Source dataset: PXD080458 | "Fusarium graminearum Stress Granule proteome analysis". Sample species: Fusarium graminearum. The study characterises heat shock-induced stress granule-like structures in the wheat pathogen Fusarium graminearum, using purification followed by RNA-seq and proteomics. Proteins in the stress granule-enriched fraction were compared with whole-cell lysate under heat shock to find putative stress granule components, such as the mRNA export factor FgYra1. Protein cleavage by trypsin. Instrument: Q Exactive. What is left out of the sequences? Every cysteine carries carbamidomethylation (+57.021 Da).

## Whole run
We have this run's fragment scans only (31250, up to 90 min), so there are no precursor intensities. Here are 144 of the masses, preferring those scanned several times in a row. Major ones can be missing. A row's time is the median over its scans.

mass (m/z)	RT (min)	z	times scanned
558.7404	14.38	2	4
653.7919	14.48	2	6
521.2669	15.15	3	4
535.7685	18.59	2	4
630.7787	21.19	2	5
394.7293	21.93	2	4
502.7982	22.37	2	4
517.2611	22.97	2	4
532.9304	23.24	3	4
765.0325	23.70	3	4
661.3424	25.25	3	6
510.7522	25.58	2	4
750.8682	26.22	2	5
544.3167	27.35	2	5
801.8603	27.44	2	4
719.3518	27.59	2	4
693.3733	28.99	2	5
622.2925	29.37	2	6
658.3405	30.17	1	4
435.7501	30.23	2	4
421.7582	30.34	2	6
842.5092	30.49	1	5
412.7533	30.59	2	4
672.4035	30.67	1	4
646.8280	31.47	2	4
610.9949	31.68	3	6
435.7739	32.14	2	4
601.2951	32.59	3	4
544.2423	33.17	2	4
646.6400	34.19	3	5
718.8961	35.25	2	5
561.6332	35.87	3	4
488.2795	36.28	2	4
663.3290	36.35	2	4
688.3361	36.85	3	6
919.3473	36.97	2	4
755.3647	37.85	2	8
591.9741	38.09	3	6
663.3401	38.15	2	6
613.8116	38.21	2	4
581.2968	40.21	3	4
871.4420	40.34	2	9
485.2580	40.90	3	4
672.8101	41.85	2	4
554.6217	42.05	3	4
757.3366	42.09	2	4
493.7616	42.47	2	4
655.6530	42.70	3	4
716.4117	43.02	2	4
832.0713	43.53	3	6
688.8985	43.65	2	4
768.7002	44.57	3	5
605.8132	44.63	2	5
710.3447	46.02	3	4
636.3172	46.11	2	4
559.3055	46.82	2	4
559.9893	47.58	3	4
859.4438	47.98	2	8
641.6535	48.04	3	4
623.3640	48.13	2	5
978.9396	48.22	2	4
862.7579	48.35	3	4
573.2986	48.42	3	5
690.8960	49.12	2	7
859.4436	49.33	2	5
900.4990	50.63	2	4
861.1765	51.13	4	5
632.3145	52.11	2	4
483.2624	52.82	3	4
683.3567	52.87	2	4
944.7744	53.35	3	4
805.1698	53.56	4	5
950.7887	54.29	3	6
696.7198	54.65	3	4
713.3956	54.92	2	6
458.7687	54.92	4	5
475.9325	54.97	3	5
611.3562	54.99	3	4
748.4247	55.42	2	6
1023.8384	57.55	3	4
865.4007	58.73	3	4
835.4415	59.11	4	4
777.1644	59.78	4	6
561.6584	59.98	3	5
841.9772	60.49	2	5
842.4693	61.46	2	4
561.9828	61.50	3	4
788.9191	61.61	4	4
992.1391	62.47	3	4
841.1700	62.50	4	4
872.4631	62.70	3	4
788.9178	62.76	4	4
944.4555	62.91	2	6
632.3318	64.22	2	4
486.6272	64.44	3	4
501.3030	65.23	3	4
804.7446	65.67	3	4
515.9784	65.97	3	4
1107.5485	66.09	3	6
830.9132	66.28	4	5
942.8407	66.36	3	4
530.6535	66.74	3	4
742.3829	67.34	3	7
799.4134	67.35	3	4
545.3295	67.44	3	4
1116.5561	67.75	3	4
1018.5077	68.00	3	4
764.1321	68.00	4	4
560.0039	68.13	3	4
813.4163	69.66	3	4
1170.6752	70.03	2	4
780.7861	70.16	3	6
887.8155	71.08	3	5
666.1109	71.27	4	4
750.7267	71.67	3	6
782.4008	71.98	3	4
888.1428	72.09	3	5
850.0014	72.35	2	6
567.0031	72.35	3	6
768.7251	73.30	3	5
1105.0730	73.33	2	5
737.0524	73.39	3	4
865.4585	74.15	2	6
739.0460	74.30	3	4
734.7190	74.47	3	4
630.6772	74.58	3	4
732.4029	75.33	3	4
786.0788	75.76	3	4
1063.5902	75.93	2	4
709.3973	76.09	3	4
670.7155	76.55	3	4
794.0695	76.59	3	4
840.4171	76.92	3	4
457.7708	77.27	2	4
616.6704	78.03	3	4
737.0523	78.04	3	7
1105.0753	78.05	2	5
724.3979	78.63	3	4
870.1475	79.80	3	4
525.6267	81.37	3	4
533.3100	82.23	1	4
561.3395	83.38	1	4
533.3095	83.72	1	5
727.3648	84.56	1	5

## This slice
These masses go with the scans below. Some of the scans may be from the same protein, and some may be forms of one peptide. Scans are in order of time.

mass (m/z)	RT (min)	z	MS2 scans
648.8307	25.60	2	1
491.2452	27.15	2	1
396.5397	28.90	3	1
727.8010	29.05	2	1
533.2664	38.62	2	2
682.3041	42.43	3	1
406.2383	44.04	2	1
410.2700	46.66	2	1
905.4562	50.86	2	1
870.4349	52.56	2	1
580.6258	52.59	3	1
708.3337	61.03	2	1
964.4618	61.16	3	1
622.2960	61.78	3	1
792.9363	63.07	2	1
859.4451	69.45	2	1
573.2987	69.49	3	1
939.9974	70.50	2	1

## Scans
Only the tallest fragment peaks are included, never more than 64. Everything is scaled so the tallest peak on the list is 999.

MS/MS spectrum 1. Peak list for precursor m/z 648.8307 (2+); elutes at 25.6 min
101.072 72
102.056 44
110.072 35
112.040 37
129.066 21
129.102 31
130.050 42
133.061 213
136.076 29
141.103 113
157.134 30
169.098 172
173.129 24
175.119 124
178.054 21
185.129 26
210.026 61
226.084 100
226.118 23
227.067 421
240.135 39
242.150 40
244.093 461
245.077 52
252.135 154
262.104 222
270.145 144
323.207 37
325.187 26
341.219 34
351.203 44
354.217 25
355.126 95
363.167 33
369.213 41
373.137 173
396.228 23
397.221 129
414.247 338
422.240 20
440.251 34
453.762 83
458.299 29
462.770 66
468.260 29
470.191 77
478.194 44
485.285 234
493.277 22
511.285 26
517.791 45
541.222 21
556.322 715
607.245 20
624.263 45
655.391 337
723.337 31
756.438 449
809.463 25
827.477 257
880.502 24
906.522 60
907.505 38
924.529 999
Possible peptides: {"[+42.0106]-SDQPATVAAPAAR": "firm"}
Annotation:
101.072 72 Imm-Q
102.056 44 a1
110.072 35 unknown
112.040 37 unknown
129.066 21 unknown
129.102 31 unknown
130.050 42 b1
133.061 213 unknown
136.076 29 unknown
141.103 113 int PA-CO
157.134 30 unknown
169.098 172 int PA
173.129 24 unknown
175.119 124 y1
178.054 21 unknown
185.129 26 unknown
210.026 61 unknown
226.084 100 unknown
226.118 23 int QP
227.067 421 b2-H2O
240.135 39 int AAP
242.150 40 int VAA
244.093 461 int DQ
245.077 52 b2
252.135 154 int PAT-H2O
262.104 222 unknown
270.145 144 int PAT
323.207 37 unknown
325.187 26 unknown
341.219 34 unknown
351.203 44 unknown
354.217 25 unknown
355.126 95 b3-H2O
363.167 33 unknown
369.213 41 int PATV
373.137 173 b3
396.228 23 unknown
397.221 129 y4-NH3
414.247 338 y4
422.240 20 unknown
440.251 34 int PATVA
453.762 83 y10-H2O^2
458.299 29 unknown
462.770 66 y10^2
468.260 29 y5-NH3
470.191 77 b4
478.194 44 unknown
485.285 234 y5
493.277 22 unknown
511.285 26 unknown
517.791 45 y11-H2O^2
541.222 21 b5
556.322 715 y6
607.245 20 unknown
624.263 45 b6-H2O
655.391 337 y7
723.337 31 b7-H2O
756.438 449 y8
809.463 25 y9-H2O
827.477 257 y9
880.502 24 unknown
906.522 60 y10-H2O
907.505 38 y10-NH3
924.529 999 y10

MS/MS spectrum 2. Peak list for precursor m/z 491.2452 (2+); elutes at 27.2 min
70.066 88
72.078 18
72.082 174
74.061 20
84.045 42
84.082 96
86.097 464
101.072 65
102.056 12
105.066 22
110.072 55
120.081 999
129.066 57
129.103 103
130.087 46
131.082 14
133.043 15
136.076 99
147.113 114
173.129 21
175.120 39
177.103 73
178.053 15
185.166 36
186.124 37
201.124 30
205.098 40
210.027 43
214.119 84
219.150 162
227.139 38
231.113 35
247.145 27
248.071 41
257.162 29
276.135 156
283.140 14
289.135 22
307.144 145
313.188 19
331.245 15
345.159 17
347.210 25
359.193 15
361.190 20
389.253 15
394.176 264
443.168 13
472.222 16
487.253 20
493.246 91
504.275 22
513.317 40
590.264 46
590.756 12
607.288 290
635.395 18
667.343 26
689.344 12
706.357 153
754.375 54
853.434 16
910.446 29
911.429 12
Possible peptides: {"AGFVNVSCK": "firm"}
Annotation:
70.066 88 unknown
72.078 18 unknown
72.082 174 Imm-V
74.061 20 unknown
84.045 42 unknown
84.082 96 Imm-K-NH3
86.097 464 unknown
101.072 65 a2
102.056 12 unknown
105.066 22 unknown
110.072 55 unknown
120.081 999 Imm-F
129.066 57 b2
129.103 103 y1-H2O
130.087 46 y1-NH3
131.082 14 unknown
133.043 15 Imm-C(cam)
136.076 99 unknown
147.113 114 y1
173.129 21 unknown
175.120 39 unknown
177.103 73 int GF-CO
178.053 15 unknown
185.166 36 unknown
186.124 37 int VN-CO
201.124 30 unknown
205.098 40 int GF
210.027 43 unknown
214.119 84 int VN
219.150 162 int FV-CO
227.139 38 unknown
231.113 35 unknown
247.145 27 int FV
248.071 41 int SC
257.162 29 unknown
276.135 156 b3
283.140 14 unknown
289.135 22 y2-H2O
307.144 145 y2
313.188 19 int VNV
331.245 15 unknown
345.159 17 unknown
347.210 25 unknown
359.193 15 unknown
361.190 20 int FVN
389.253 15 unknown
394.176 264 y3
443.168 13 unknown
472.222 16 b5-NH3
487.253 20 unknown
493.246 91 y4
504.275 22 unknown
513.317 40 unknown
590.264 46 y5-NH3
590.756 12 unknown
607.288 290 y5
635.395 18 unknown
667.343 26 unknown
689.344 12 unknown
706.357 153 y6
754.375 54 unknown
853.434 16 unknown
910.446 29 y8
911.429 12 unknown

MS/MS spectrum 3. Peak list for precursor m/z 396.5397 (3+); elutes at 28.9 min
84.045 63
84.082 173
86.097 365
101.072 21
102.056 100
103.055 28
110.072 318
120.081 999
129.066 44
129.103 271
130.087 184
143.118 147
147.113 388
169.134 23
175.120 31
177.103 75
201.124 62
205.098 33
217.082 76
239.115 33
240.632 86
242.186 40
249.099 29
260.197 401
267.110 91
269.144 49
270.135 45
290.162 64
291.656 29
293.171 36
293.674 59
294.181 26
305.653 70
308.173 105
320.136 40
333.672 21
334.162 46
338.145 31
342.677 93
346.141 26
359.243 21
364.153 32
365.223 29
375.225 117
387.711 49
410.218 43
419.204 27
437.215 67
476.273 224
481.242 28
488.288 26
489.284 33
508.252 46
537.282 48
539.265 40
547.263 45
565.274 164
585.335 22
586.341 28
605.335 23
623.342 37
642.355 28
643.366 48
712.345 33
Possible peptides: {"GIHEAGFTDIK": "firm"}
Annotation:
84.045 63 Imm-E-H2O
84.082 173 Imm-K-NH3
86.097 365 Imm-L/I
101.072 21 int AG-CO
102.056 100 Imm-E
103.055 28 unknown
110.072 318 Imm-H
120.081 999 Imm-F
129.066 44 int AG
129.103 271 y1-H2O
130.087 184 y1-NH3
143.118 147 a2
147.113 388 y1
169.134 23 unknown
175.120 31 unknown
177.103 75 int GF-CO
201.124 62 unknown
205.098 33 int GF
217.082 76 int TD
239.115 33 int HE-CO
240.632 86 unknown
242.186 40 y2-H2O
249.099 29 int HE-H2O
260.197 401 y2
267.110 91 int HE
269.144 49 unknown
270.135 45 unknown
290.162 64 b3-H2O
291.656 29 unknown
293.171 36 unknown
293.674 59 unknown
294.181 26 unknown
305.653 70 unknown
308.173 105 b3
320.136 40 int HEA-H2O
333.672 21 unknown
334.162 46 unknown
338.145 31 int HEA
342.677 93 unknown
346.141 26 int FTD-H2O
359.243 21 unknown
364.153 32 int FTD
365.223 29 unknown
375.225 117 y3
387.711 49 unknown
410.218 43 unknown
419.204 27 b4-H2O
437.215 67 b4
476.273 224 y4
481.242 28 unknown
488.288 26 unknown
489.284 33 unknown
508.252 46 b5
537.282 48 a6
539.265 40 unknown
547.263 45 b6-H2O
565.274 164 b6
585.335 22 unknown
586.341 28 unknown
605.335 23 y5-H2O
623.342 37 y5
642.355 28 unknown
643.366 48 unknown
712.345 33 b7

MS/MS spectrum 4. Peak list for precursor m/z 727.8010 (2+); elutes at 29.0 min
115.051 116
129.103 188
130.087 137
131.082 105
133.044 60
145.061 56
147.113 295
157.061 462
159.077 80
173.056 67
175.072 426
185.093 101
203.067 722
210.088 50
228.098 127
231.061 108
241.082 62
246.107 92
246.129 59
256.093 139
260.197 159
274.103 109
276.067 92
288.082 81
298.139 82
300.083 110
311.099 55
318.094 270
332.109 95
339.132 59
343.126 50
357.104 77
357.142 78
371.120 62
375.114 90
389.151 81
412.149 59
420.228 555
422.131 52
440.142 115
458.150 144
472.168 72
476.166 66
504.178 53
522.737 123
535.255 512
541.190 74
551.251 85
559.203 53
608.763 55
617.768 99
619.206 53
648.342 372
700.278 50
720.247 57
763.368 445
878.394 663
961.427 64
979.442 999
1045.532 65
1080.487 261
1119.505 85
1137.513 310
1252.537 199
Possible peptides: {"SDDGTTDDIDCLK": "firm"}
Annotation:
115.051 116 unknown
129.103 188 y1-H2O
130.087 137 y1-NH3
131.082 105 int GT-CO
133.044 60 Imm-C(cam)
145.061 56 int DG-CO
147.113 295 y1
157.061 462 unknown
159.077 80 int GT
173.056 67 int DG
175.072 426 a2
185.093 101 unknown
203.067 722 b2
210.088 50 unknown
228.098 127 unknown
231.061 108 int DD
241.082 62 unknown
246.107 92 unknown
246.129 59 unknown
256.093 139 int DGT-H2O
260.197 159 y2
274.103 109 int DGT
276.067 92 int DC
288.082 81 int DDG
298.139 82 unknown
300.083 110 b3-H2O
311.099 55 unknown
318.094 270 b3
332.109 95 int TDD
339.132 59 unknown
343.126 50 unknown
357.104 77 b4-H2O
357.142 78 unknown
371.120 62 unknown
375.114 90 b4
389.151 81 int IDC
412.149 59 unknown
420.228 555 y3
422.131 52 unknown
440.142 115 unknown
458.150 144 b5-H2O
472.168 72 unknown
476.166 66 b5
504.178 53 int DIDC
522.737 123 unknown
535.255 512 y4
541.190 74 unknown
551.251 85 unknown
559.203 53 b6-H2O
608.763 55 unknown
617.768 99 y11-H2O^2
619.206 53 unknown
648.342 372 y5
700.278 50 unknown
720.247 57 unknown
763.368 445 y6
878.394 663 y7
961.427 64 y8-H2O
979.442 999 y8
1045.532 65 unknown
1080.487 261 y9
1119.505 85 y10-H2O
1137.513 310 y10
1252.537 199 y11

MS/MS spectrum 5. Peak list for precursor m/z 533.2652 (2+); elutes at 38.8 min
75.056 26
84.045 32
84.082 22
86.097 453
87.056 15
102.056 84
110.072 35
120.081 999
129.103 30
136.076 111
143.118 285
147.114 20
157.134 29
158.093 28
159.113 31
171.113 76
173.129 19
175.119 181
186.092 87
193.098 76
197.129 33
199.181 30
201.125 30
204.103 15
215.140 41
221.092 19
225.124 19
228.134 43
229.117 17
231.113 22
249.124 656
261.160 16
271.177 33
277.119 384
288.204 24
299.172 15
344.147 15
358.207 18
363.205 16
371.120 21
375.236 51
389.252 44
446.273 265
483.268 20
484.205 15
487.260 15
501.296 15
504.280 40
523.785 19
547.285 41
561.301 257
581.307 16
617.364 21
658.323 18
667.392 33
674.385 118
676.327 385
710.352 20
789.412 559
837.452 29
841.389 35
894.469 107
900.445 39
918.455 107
Possible peptides: {"FEIDDASLR": "firm"}
Annotation:
75.056 26 unknown
84.045 32 Imm-E-H2O
84.082 22 unknown
86.097 453 Imm-L/I
87.056 15 unknown
102.056 84 Imm-E
110.072 35 unknown
120.081 999 Imm-F
129.103 30 unknown
136.076 111 unknown
143.118 285 unknown
147.114 20 unknown
157.134 29 unknown
158.093 28 y1-NH3
159.113 31 unknown
171.113 76 unknown
173.129 19 int SL-CO
175.119 181 y1
186.092 87 unknown
193.098 76 unknown
197.129 33 unknown
199.181 30 unknown
201.125 30 int SL
204.103 15 unknown
215.140 41 unknown
221.092 19 unknown
225.124 19 unknown
228.134 43 unknown
229.117 17 int ID
231.113 22 unknown
249.124 656 a2
261.160 16 unknown
271.177 33 y2-NH3
277.119 384 b2
288.204 24 y2
299.172 15 unknown
344.147 15 int IDD
358.207 18 y3-NH3
363.205 16 unknown
371.120 21 unknown
375.236 51 y3
389.252 44 unknown
446.273 265 y4
483.268 20 unknown
484.205 15 unknown
487.260 15 unknown
501.296 15 unknown
504.280 40 unknown
523.785 19 unknown
547.285 41 unknown
561.301 257 y5
581.307 16 unknown
617.364 21 unknown
658.323 18 y6-H2O
667.392 33 unknown
674.385 118 unknown
676.327 385 y6
710.352 20 unknown
789.412 559 y7
837.452 29 unknown
841.389 35 unknown
894.469 107 unknown
900.445 39 y8-H2O
918.455 107 y8

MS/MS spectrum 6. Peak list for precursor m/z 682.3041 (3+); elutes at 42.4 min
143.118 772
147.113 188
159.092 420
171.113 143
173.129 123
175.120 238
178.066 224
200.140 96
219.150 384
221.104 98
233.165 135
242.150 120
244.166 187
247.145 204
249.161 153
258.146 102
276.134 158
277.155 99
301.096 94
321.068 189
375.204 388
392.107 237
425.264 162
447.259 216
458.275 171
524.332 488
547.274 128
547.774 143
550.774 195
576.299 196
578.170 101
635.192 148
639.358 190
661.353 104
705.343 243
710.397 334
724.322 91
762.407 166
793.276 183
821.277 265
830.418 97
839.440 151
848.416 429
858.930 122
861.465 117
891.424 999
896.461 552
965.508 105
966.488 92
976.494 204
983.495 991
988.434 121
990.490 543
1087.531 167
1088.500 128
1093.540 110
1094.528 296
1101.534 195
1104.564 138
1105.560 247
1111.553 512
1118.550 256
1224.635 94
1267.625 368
Possible peptides: {"CCAADGWIQSGEADVHIR": "firm"}
Annotation:
143.118 772 unknown
147.113 188 unknown
159.092 420 Imm-W
171.113 143 unknown
173.129 123 unknown
175.120 238 y1
178.066 224 unknown
200.140 96 unknown
219.150 384 unknown
221.104 98 unknown
233.165 135 unknown
242.150 120 unknown
244.166 187 unknown
247.145 204 unknown
249.161 153 unknown
258.146 102 unknown
276.134 158 unknown
277.155 99 unknown
301.096 94 unknown
321.068 189 b2
375.204 388 unknown
392.107 237 b3
425.264 162 y3
447.259 216 unknown
458.275 171 unknown
524.332 488 y4
547.274 128 y10-H2O^2
547.774 143 y10-H2O^2+i
550.774 195 unknown
576.299 196 unknown
578.170 101 b5
635.192 148 b6
639.358 190 y5
661.353 104 unknown
705.343 243 unknown
710.397 334 y6
724.322 91 unknown
762.407 166 unknown
793.276 183 a7
821.277 265 b7
830.418 97 unknown
839.440 151 y7
848.416 429 unknown
858.930 122 unknown
861.465 117 unknown
891.424 999 unknown
896.461 552 y8
965.508 105 unknown
966.488 92 unknown
976.494 204 unknown
983.495 991 y9
988.434 121 unknown
990.490 543 unknown
1087.531 167 unknown
1088.500 128 unknown
1093.540 110 y10-H2O
1094.528 296 y10-NH3
1101.534 195 unknown
1104.564 138 unknown
1105.560 247 unknown
1111.553 512 y10
1118.550 256 unknown
1224.635 94 y11
1267.625 368 unknown

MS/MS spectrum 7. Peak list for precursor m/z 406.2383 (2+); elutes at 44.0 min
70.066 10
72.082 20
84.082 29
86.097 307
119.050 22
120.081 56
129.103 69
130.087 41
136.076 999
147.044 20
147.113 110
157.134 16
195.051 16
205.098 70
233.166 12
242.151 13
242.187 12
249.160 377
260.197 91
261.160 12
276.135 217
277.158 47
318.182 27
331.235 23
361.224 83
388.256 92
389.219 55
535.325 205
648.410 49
Possible peptides: {"YLFGAIK": "firm"}
Annotation:
70.066 10 unknown
72.082 20 unknown
84.082 29 Imm-K-NH3
86.097 307 Imm-L/I
119.050 22 unknown
120.081 56 Imm-F
129.103 69 y1-H2O
130.087 41 y1-NH3
136.076 999 Imm-Y
147.044 20 unknown
147.113 110 y1
157.134 16 unknown
195.051 16 unknown
205.098 70 int FG
233.166 12 int LF-CO
242.151 13 int GAI
242.187 12 y2-H2O
249.160 377 a2
260.197 91 y2
261.160 12 int LF
276.135 217 int FGA
277.158 47 b2
318.182 27 int LFG
331.235 23 y3
361.224 83 unknown
388.256 92 y4
389.219 55 int LFGA
535.325 205 y5
648.410 49 y6

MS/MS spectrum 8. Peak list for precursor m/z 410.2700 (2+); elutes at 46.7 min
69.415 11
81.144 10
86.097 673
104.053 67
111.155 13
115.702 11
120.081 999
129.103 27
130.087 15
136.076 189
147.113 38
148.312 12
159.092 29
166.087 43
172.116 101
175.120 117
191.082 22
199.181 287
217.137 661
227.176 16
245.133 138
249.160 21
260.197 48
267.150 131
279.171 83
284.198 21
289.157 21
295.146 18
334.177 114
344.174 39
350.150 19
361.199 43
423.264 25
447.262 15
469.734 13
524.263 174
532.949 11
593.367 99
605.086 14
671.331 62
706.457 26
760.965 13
Possible peptides: {"LIGLYLK": "firm"}
Annotation:
69.415 11 unknown
81.144 10 unknown
86.097 673 Imm-L/I
104.053 67 unknown
111.155 13 unknown
115.702 11 unknown
120.081 999 unknown
129.103 27 y1-H2O
130.087 15 y1-NH3
136.076 189 Imm-Y
147.113 38 y1
148.312 12 unknown
159.092 29 unknown
166.087 43 unknown
172.116 101 unknown
175.120 117 unknown
191.082 22 unknown
199.181 287 a2
217.137 661 unknown
227.176 16 b2
245.133 138 unknown
249.160 21 unknown
260.197 48 y2
267.150 131 unknown
279.171 83 unknown
284.198 21 b3
289.157 21 unknown
295.146 18 unknown
334.177 114 int GLY
344.174 39 unknown
350.150 19 unknown
361.199 43 unknown
423.264 25 y3
447.262 15 int IGLY
469.734 13 unknown
524.263 174 unknown
532.949 11 unknown
593.367 99 y5
605.086 14 unknown
671.331 62 unknown
706.457 26 y6
760.965 13 unknown

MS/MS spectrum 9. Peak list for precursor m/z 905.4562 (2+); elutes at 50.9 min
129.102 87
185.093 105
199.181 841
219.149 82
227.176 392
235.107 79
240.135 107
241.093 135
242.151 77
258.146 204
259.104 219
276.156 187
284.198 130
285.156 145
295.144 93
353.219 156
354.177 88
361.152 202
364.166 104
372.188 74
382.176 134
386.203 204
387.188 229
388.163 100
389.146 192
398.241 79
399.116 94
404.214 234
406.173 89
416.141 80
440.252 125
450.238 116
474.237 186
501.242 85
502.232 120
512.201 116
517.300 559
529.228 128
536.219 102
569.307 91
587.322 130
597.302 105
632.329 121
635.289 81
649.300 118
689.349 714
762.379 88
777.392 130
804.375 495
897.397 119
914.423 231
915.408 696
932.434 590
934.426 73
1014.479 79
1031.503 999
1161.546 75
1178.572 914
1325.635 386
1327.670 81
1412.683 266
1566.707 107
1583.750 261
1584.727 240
Possible peptides: {"LLGNSFFVQDGDLQEK": "firm"}
Annotation:
129.102 87 y1-H2O
185.093 105 unknown
199.181 841 a2
219.149 82 unknown
227.176 392 b2
235.107 79 int SF
240.135 107 unknown
241.093 135 int GNS-H2O
242.151 77 int LQ
258.146 204 y2-H2O
259.104 219 int GNS
276.156 187 y2
284.198 130 b3
285.156 145 int LGN
295.144 93 int FF
353.219 156 unknown
354.177 88 unknown
361.152 202 unknown
364.166 104 int SFF-H2O
372.188 74 int LGNS
382.176 134 int SFF
386.203 204 y3-H2O
387.188 229 y3-NH3
388.163 100 unknown
389.146 192 unknown
398.241 79 b4
399.116 94 unknown
404.214 234 y3
406.173 89 int GNSF
416.141 80 int QDGD
440.252 125 unknown
450.238 116 unknown
474.237 186 unknown
501.242 85 unknown
502.232 120 unknown
512.201 116 unknown
517.300 559 y4
529.228 128 unknown
536.219 102 unknown
569.307 91 unknown
587.322 130 unknown
597.302 105 unknown
632.329 121 unknown
635.289 81 unknown
649.300 118 unknown
689.349 714 y6
762.379 88 b7-NH3
777.392 130 unknown
804.375 495 y7
897.397 119 unknown
914.423 231 y8-H2O
915.408 696 y8-NH3
932.434 590 y8
934.426 73 unknown
1014.479 79 y9-NH3
1031.503 999 y9
1161.546 75 unknown
1178.572 914 unknown
1325.635 386 y11
1327.670 81 unknown
1412.683 266 y12
1566.707 107 y14-NH3
1583.750 261 y14
1584.727 240 unknown

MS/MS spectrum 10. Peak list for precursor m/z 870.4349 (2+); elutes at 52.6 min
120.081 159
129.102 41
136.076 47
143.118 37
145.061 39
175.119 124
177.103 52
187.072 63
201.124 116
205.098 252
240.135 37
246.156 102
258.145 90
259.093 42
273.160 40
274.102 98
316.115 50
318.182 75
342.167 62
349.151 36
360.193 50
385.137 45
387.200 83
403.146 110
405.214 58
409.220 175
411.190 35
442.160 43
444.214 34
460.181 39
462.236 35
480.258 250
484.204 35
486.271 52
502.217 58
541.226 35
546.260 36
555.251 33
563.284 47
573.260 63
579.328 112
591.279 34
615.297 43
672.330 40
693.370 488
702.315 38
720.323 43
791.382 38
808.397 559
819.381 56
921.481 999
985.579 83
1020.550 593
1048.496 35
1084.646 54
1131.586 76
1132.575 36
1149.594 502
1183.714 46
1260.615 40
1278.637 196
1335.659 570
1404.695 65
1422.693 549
Possible peptides: {"FGLSGEEVLDNVAYAR": "firm"}
Annotation:
120.081 159 Imm-F
129.102 41 unknown
136.076 47 Imm-Y
143.118 37 unknown
145.061 39 int SG
175.119 124 y1
177.103 52 a2
187.072 63 int GE
201.124 116 int LS
205.098 252 b2
240.135 37 int GLS-H2O
246.156 102 y2
258.145 90 int GLS
259.093 42 int EE
273.160 40 unknown
274.102 98 int SGE
316.115 50 int GEE
318.182 75 b3
342.167 62 unknown
349.151 36 unknown
360.193 50 unknown
385.137 45 unknown
387.200 83 b4-H2O
403.146 110 int SGEE
405.214 58 b4
409.220 175 y3
411.190 35 unknown
442.160 43 unknown
444.214 34 unknown
460.181 39 unknown
462.236 35 b5
480.258 250 y4
484.204 35 unknown
486.271 52 unknown
502.217 58 unknown
541.226 35 unknown
546.260 36 unknown
555.251 33 unknown
563.284 47 a6
573.260 63 unknown
579.328 112 y5
591.279 34 b6
615.297 43 unknown
672.330 40 unknown
693.370 488 y6
702.315 38 b7-H2O
720.323 43 b7
791.382 38 unknown
808.397 559 y7
819.381 56 unknown
921.481 999 y8
985.579 83 unknown
1020.550 593 y9
1048.496 35 unknown
1084.646 54 unknown
1131.586 76 y10-H2O
1132.575 36 y10-NH3
1149.594 502 y10
1183.714 46 unknown
1260.615 40 b12
1278.637 196 y11
1335.659 570 y12
1404.695 65 unknown
1422.693 549 y13

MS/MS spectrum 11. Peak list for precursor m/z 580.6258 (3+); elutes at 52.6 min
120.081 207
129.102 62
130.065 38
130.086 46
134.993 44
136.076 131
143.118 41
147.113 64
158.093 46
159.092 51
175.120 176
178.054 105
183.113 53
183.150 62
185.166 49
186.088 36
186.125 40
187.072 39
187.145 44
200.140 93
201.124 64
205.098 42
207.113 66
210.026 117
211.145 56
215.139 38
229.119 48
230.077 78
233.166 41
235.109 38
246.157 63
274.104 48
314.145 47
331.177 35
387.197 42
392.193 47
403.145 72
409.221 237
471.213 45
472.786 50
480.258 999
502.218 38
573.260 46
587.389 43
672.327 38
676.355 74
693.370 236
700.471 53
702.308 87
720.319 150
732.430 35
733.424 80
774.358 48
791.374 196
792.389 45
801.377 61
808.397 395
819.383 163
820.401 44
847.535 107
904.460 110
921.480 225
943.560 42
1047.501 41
The same neutral mass as scan 10, at another charge and at about the same time. The peaks in common include that scan's b7, y1, y2, y3, y4, y6, y7 and y8.
Possible peptides: {"FGLSGEEVLDNVAYAR": "firm"}
Annotation:
120.081 207 Imm-F
129.102 62 unknown
130.065 38 unknown
130.086 46 unknown
134.993 44 unknown
136.076 131 Imm-Y
143.118 41 unknown
147.113 64 unknown
158.093 46 y1-NH3
159.092 51 unknown
175.120 176 y1
178.054 105 unknown
183.113 53 int LS-H2O
183.150 62 unknown
185.166 49 unknown
186.088 36 unknown
186.125 40 unknown
187.072 39 int GE
187.145 44 unknown
200.140 93 unknown
201.124 64 int LS
205.098 42 b2
207.113 66 int AY-CO
210.026 117 unknown
211.145 56 unknown
215.139 38 unknown
229.119 48 int EV
230.077 78 int DN
233.166 41 unknown
235.109 38 int AY
246.157 63 y2
274.104 48 int SGE
314.145 47 unknown
331.177 35 unknown
387.197 42 unknown
392.193 47 y3-NH3
403.145 72 int SGEE
409.221 237 y3
471.213 45 unknown
472.786 50 unknown
480.258 999 y4
502.218 38 unknown
573.260 46 unknown
587.389 43 unknown
672.327 38 unknown
676.355 74 unknown
693.370 236 y6
700.471 53 unknown
702.308 87 b7-H2O
720.319 150 b7
732.430 35 unknown
733.424 80 unknown
774.358 48 unknown
791.374 196 y7-NH3
792.389 45 unknown
801.377 61 b8-H2O
808.397 395 y7
819.383 163 b8
820.401 44 unknown
847.535 107 unknown
904.460 110 y8-NH3
921.480 225 y8
943.560 42 unknown
1047.501 41 b10

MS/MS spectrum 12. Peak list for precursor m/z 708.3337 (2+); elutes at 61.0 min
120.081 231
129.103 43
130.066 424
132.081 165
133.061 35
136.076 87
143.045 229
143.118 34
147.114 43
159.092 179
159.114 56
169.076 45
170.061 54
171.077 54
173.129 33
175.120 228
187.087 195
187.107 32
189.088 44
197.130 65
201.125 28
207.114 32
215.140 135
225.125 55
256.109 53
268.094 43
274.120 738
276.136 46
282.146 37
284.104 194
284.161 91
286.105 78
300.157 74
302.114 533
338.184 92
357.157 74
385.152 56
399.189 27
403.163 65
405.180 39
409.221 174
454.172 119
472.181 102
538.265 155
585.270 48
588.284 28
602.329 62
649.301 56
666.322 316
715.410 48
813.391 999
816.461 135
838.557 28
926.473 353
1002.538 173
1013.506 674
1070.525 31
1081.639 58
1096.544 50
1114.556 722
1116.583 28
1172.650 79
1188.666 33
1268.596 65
Possible peptides: {"DWTSLFQEAYR": "firm"}
Annotation:
120.081 231 Imm-F
129.103 43 unknown
130.066 424 unknown
132.081 165 unknown
133.061 35 unknown
136.076 87 Imm-Y
143.045 229 unknown
143.118 34 unknown
147.114 43 unknown
159.092 179 Imm-W
159.114 56 unknown
169.076 45 unknown
170.061 54 unknown
171.077 54 int TS-H2O
173.129 33 int SL-CO
175.120 228 y1
187.087 195 unknown
187.107 32 unknown
189.088 44 int TS
197.130 65 unknown
201.125 28 int SL
207.114 32 unknown
215.140 135 unknown
225.125 55 unknown
256.109 53 unknown
268.094 43 unknown
274.120 738 a2
276.136 46 int FQ
282.146 37 unknown
284.104 194 b2-H2O
284.161 91 unknown
286.105 78 unknown
300.157 74 unknown
302.114 533 b2
338.184 92 y2
357.157 74 unknown
385.152 56 b3-H2O
399.189 27 unknown
403.163 65 b3
405.180 39 int FQE
409.221 174 y3
454.172 119 unknown
472.181 102 b4-H2O
538.265 155 y4
585.270 48 b5-H2O
588.284 28 unknown
602.329 62 unknown
649.301 56 y5-NH3
666.322 316 y5
715.410 48 unknown
813.391 999 y6
816.461 135 unknown
838.557 28 unknown
926.473 353 y7
1002.538 173 unknown
1013.506 674 y8
1070.525 31 unknown
1081.639 58 unknown
1096.544 50 y9-H2O
1114.556 722 y9
1116.583 28 unknown
1172.650 79 unknown
1188.666 33 unknown
1268.596 65 unknown

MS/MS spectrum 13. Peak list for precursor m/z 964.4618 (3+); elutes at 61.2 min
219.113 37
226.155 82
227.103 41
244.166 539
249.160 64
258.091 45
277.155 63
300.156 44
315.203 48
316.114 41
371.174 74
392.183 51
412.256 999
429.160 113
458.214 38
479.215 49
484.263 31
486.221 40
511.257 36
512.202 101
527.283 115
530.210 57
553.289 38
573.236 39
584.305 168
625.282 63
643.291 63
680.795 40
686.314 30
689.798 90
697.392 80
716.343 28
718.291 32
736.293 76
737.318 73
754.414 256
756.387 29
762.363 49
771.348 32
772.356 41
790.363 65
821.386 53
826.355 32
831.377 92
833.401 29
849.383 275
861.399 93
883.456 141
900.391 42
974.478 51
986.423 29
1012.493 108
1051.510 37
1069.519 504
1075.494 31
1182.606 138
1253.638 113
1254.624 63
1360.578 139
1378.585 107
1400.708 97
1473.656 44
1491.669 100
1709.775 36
Possible peptides: {"IYDSPCLPESDTLFAIGEEGIGDPAPK": "firm"}
Annotation:
219.113 37 int FA
226.155 82 y2-H2O
227.103 41 int PE
244.166 539 y2
249.160 64 a2
258.091 45 int PC
277.155 63 b2
300.156 44 int IGE
315.203 48 y3
316.114 41 int GEE
371.174 74 int PCL
392.183 51 b3
412.256 999 y4
429.160 113 int PESD
458.214 38 unknown
479.215 49 b4
484.263 31 unknown
486.221 40 unknown
511.257 36 unknown
512.202 101 unknown
527.283 115 y5
530.210 57 int PESDT
553.289 38 unknown
573.236 39 unknown
584.305 168 y6
625.282 63 unknown
643.291 63 int PESDTL
680.795 40 unknown
686.314 30 unknown
689.798 90 unknown
697.392 80 y7
716.343 28 unknown
718.291 32 b6-H2O
736.293 76 b6
737.318 73 unknown
754.414 256 y8
756.387 29 unknown
762.363 49 unknown
771.348 32 unknown
772.356 41 unknown
790.363 65 unknown
821.386 53 a7
826.355 32 unknown
831.377 92 b7-H2O
833.401 29 unknown
849.383 275 b7
861.399 93 unknown
883.456 141 y9
900.391 42 unknown
974.478 51 unknown
986.423 29 unknown
1012.493 108 y10
1051.510 37 y11-H2O
1069.519 504 y11
1075.494 31 unknown
1182.606 138 y12
1253.638 113 y13
1254.624 63 unknown
1360.578 139 b12-H2O
1378.585 107 b12
1400.708 97 y14
1473.656 44 b13-H2O
1491.669 100 b13
1709.775 36 b15

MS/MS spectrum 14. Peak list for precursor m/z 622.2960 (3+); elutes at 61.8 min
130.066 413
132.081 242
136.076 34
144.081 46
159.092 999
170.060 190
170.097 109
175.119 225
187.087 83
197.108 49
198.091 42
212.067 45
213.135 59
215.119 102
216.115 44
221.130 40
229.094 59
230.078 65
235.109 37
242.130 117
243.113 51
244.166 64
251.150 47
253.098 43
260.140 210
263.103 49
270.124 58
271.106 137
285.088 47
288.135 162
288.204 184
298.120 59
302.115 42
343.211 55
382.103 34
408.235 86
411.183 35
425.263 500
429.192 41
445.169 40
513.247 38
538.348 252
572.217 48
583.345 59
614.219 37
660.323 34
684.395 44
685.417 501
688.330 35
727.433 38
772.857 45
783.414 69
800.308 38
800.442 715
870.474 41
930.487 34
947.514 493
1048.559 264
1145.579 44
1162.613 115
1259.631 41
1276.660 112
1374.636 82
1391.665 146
Possible peptides: {"WTWDNNTFDFIHIR": "firm"}
Annotation:
130.066 413 unknown
132.081 242 unknown
136.076 34 unknown
144.081 46 unknown
159.092 999 Imm-W
170.060 190 unknown
170.097 109 unknown
175.119 225 y1
187.087 83 unknown
197.108 49 unknown
198.091 42 unknown
212.067 45 unknown
213.135 59 y3^2
215.119 102 unknown
216.115 44 unknown
221.130 40 unknown
229.094 59 int NN
230.078 65 int DN
235.109 37 int FD-CO
242.130 117 unknown
243.113 51 unknown
244.166 64 unknown
251.150 47 int IH
253.098 43 unknown
260.140 210 a2
263.103 49 int FD
270.124 58 b2-H2O
271.106 137 unknown
285.088 47 unknown
288.135 162 b2
288.204 184 y2
298.120 59 unknown
302.115 42 int WD
343.211 55 y5^2
382.103 34 unknown
408.235 86 y3-NH3
411.183 35 unknown
425.263 500 y3
429.192 41 unknown
445.169 40 int DNNT
513.247 38 int DFIH
538.348 252 y4
572.217 48 unknown
583.345 59 unknown
614.219 37 unknown
660.323 34 unknown
684.395 44 unknown
685.417 501 y5
688.330 35 unknown
727.433 38 unknown
772.857 45 unknown
783.414 69 y6-NH3
800.308 38 b6-NH3
800.442 715 y6
870.474 41 unknown
930.487 34 y7-NH3
947.514 493 y7
1048.559 264 y8
1145.579 44 y9-NH3
1162.613 115 y9
1259.631 41 y10-NH3
1276.660 112 unknown
1374.636 82 y11-NH3
1391.665 146 y11

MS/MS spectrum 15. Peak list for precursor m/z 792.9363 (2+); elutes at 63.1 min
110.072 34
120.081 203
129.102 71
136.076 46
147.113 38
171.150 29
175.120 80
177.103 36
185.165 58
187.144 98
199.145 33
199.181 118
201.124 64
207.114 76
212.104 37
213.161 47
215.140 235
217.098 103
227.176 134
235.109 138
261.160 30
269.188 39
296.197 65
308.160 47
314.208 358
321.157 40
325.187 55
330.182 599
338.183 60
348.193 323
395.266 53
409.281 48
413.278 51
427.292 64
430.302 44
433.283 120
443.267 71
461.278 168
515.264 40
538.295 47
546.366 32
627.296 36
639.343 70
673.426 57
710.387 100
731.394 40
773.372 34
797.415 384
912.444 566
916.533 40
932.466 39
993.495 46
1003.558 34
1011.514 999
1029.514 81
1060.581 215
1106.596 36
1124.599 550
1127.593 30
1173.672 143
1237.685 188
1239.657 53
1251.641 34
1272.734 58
Possible peptides: {"FSLLIVDSATSLYR": "firm"}
Annotation:
110.072 34 unknown
120.081 203 Imm-F
129.102 71 unknown
136.076 46 Imm-Y
147.113 38 unknown
171.150 29 unknown
175.120 80 y1
177.103 36 unknown
185.165 58 int IV-CO
187.144 98 unknown
199.145 33 unknown
199.181 118 int LL-CO
201.124 64 int SL
207.114 76 a2
212.104 37 unknown
213.161 47 int IV
215.140 235 unknown
217.098 103 b2-H2O
227.176 134 int LL
235.109 138 b2
261.160 30 unknown
269.188 39 unknown
296.197 65 int SLL-H2O
308.160 47 unknown
314.208 358 int SLL
321.157 40 y2-NH3
325.187 55 unknown
330.182 599 b3-H2O
338.183 60 y2
348.193 323 b3
395.266 53 unknown
409.281 48 unknown
413.278 51 unknown
427.292 64 int SLLI
430.302 44 unknown
433.283 120 a4
443.267 71 b4-H2O
461.278 168 b4
515.264 40 unknown
538.295 47 y4
546.366 32 unknown
627.296 36 unknown
639.343 70 y5
673.426 57 b6
710.387 100 y6
731.394 40 unknown
773.372 34 unknown
797.415 384 y7
912.444 566 y8
916.533 40 unknown
932.466 39 unknown
993.495 46 y9-H2O
1003.558 34 unknown
1011.514 999 y9
1029.514 81 unknown
1060.581 215 unknown
1106.596 36 y10-H2O
1124.599 550 y10
1127.593 30 unknown
1173.672 143 unknown
1237.685 188 y11
1239.657 53 unknown
1251.641 34 unknown
1272.734 58 unknown

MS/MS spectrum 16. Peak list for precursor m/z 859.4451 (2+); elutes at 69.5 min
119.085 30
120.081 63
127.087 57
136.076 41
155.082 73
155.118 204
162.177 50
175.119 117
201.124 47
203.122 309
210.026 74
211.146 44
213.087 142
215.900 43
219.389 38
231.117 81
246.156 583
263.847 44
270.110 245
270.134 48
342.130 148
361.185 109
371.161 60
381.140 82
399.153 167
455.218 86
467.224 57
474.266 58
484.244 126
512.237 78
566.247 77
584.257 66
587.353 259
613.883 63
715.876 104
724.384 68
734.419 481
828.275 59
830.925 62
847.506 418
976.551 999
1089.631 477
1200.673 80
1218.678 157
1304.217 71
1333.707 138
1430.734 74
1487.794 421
Possible peptides: {"VMGPDEIELFLIDAR": "firm"}
Annotation:
119.085 30 unknown
120.081 63 Imm-F
127.087 57 int GP-CO
136.076 41 unknown
155.082 73 int GP
155.118 204 unknown
162.177 50 unknown
175.119 117 y1
201.124 47 unknown
203.122 309 a2
210.026 74 unknown
211.146 44 unknown
213.087 142 int PD
215.900 43 unknown
219.389 38 unknown
231.117 81 b2
246.156 583 y2
263.847 44 unknown
270.110 245 int GPD
270.134 48 unknown
342.130 148 int PDE
361.185 109 y3
371.161 60 unknown
381.140 82 unknown
399.153 167 int GPDE
455.218 86 int PDEI
467.224 57 unknown
474.266 58 y4
484.244 126 unknown
512.237 78 unknown
566.247 77 unknown
584.257 66 int PDEIE
587.353 259 y5
613.883 63 unknown
715.876 104 y12^2
724.384 68 unknown
734.419 481 y6
828.275 59 unknown
830.925 62 unknown
847.506 418 y7
976.551 999 y8
1089.631 477 y9
1200.673 80 y10-H2O
1218.678 157 y10
1304.217 71 unknown
1333.707 138 y11
1430.734 74 y12
1487.794 421 y13

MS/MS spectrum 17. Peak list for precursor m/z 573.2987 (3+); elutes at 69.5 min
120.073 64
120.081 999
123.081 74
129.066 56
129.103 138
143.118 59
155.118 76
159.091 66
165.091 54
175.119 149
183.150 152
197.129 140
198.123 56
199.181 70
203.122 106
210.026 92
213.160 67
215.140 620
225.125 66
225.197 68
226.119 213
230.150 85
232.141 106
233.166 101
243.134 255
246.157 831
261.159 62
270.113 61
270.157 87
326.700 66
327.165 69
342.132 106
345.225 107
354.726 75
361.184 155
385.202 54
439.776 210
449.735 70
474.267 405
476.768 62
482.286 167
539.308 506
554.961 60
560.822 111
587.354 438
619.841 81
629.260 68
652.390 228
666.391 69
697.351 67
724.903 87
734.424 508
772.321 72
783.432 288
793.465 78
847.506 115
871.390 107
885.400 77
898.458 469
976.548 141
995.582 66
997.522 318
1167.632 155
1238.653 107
Same neutral mass as scan 16, in a different charge state and at about the same time. Shared peaks include that scan's y1, y2, y3, y4, y5, y6, y7 and y8.
Possible peptides: {"VMGPDEIELFLIDAR": "firm"}
Annotation:
120.073 64 unknown
120.081 999 Imm-F
123.081 74 unknown
129.066 56 unknown
129.103 138 unknown
143.118 59 unknown
155.118 76 unknown
159.091 66 unknown
165.091 54 unknown
175.119 149 y1
183.150 152 unknown
197.129 140 unknown
198.123 56 unknown
199.181 70 unknown
203.122 106 a2
210.026 92 unknown
213.160 67 unknown
215.140 620 unknown
225.125 66 unknown
225.197 68 unknown
226.119 213 unknown
230.150 85 unknown
232.141 106 unknown
233.166 101 unknown
243.134 255 unknown
246.157 831 y2
261.159 62 unknown
270.113 61 unknown
270.157 87 unknown
326.700 66 unknown
327.165 69 unknown
342.132 106 int PDE
345.225 107 unknown
354.726 75 unknown
361.184 155 y3
385.202 54 unknown
439.776 210 unknown
449.735 70 unknown
474.267 405 y4
476.768 62 unknown
482.286 167 unknown
539.308 506 unknown
554.961 60 unknown
560.822 111 unknown
587.354 438 y5
619.841 81 unknown
629.260 68 b6
652.390 228 unknown
666.391 69 unknown
697.351 67 unknown
724.903 87 unknown
734.424 508 y6
772.321 72 unknown
783.432 288 unknown
793.465 78 unknown
847.506 115 y7
871.390 107 b8
885.400 77 unknown
898.458 469 unknown
976.548 141 y8
995.582 66 unknown
997.522 318 unknown
1167.632 155 unknown
1238.653 107 unknown
Probably co-isolated: ELFPQTKPLAGIVDMLGHLGR [z=4] - y2 232.14, b2 243.13, y3 345.23, y4 482.29, y5 539.31, y6 652.39, y7 783.43, y8 898.46, y9 997.52, y11 1167.63

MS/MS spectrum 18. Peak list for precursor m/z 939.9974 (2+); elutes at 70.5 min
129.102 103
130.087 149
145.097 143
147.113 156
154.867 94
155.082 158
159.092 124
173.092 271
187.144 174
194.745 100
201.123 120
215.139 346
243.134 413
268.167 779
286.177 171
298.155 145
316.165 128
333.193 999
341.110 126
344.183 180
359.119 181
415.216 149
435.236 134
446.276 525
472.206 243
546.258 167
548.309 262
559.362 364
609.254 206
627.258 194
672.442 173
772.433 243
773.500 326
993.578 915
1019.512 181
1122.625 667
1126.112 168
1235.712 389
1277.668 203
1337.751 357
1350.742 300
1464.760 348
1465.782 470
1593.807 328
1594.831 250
Possible peptides: {"ATLENDLEGYTLLLWK": "firm"}
Annotation:
129.102 103 y1-H2O
130.087 149 y1-NH3
145.097 143 a2
147.113 156 y1
154.867 94 unknown
155.082 158 b2-H2O
159.092 124 Imm-W
173.092 271 b2
187.144 174 int TL-CO
194.745 100 unknown
201.123 120 unknown
215.139 346 int TL
243.134 413 int LE
268.167 779 b3-H2O
286.177 171 b3
298.155 145 unknown
316.165 128 y2-NH3
333.193 999 y2
341.110 126 int END-H2O
344.183 180 int TLE
359.119 181 int END
415.216 149 b4
435.236 134 unknown
446.276 525 y3
472.206 243 int LEND
546.258 167 unknown
548.309 262 unknown
559.362 364 y4
609.254 206 unknown
627.258 194 b6-NH3
672.442 173 y5
772.433 243 unknown
773.500 326 y6
993.578 915 y8
1019.512 181 unknown
1122.625 667 y9
1126.112 168 unknown
1235.712 389 y10
1277.668 203 unknown
1337.751 357 unknown
1350.742 300 y11
1464.760 348 y12
1465.782 470 unknown
1593.807 328 y13
1594.831 250 unknown

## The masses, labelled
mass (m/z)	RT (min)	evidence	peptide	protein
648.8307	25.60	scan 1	[+42.0106]-SDQPATVAAPAAR	Methyltransferase type 11 domain-containing protein (A0A9N8RC04)
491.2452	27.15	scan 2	AGFVNVSCK	Methyltransferase type 11 domain-containing protein (A0A9N8RC04)
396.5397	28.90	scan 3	GIHEAGFTDIK	Methyltransferase type 11 domain-containing protein (A0A9N8RC04)
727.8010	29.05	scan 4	SDDGTTDDIDCLK	Methyltransferase type 11 domain-containing protein (A0A9N8RC04)
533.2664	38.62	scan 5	FEIDDASLR	Methyltransferase type 11 domain-containing protein (A0A9N8RC04)
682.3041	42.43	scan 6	CCAADGWIQSGEADVHIR	Methyltransferase type 11 domain-containing protein (A0A9N8RC04)
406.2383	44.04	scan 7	YLFGAIK	Methyltransferase type 11 domain-containing protein (A0A9N8RC04)
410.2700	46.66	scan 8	LIGLYLK	Methyltransferase type 11 domain-containing protein (A0A9N8RC04)
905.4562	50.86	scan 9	LLGNSFFVQDGDLQEK	Methyltransferase type 11 domain-containing protein (A0A9N8RC04)
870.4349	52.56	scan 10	FGLSGEEVLDNVAYAR	DNA repair protein RAD51 (A0A4U9FG59)
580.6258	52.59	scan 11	FGLSGEEVLDNVAYAR	DNA repair protein RAD51 (A0A4U9FG59)
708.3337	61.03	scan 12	DWTSLFQEAYR	Methyltransferase type 11 domain-containing protein (A0A9N8RC04)
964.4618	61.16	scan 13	IYDSPCLPESDTLFAIGEEGIGDPAPK	DNA repair protein RAD51 (A0A4U9FG59)
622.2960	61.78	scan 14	WTWDNNTFDFIHIR	Methyltransferase type 11 domain-containing protein (A0A9N8RC04)
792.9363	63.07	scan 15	FSLLIVDSATSLYR	DNA repair protein RAD51 (A0A4U9FG59)
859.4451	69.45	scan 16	VMGPDEIELFLIDAR	Methyltransferase type 11 domain-containing protein (A0A9N8RC04)
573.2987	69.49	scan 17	VMGPDEIELFLIDAR	Methyltransferase type 11 domain-containing protein (A0A9N8RC04)
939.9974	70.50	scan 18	ATLENDLEGYTLLLWK	Methyltransferase type 11 domain-containing protein (A0A9N8RC04)

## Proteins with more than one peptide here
- Scans 1, 2, 3, 4, 5, 6, 7, 8, 9, 12, 14, 16, 17 and 18: 13 peptides of Methyltransferase type 11 domain-containing protein (MDCFG202_LOCUS218650, A0A9N8RC04, Gibberella zeae). These scans cover residues 228-236, 253-259, 277-291, 299-311, 462-533, 545-571 and 603-618 of its 661 residues.
- Scans 10, 11, 13 and 15: 3 peptides of DNA repair protein RAD51 (FUG_LOCUS257724, A0A4U9FG59, Gibberella zeae). These scans cover residues 179-194, 217-230 and 317-343 of its 1526 residues.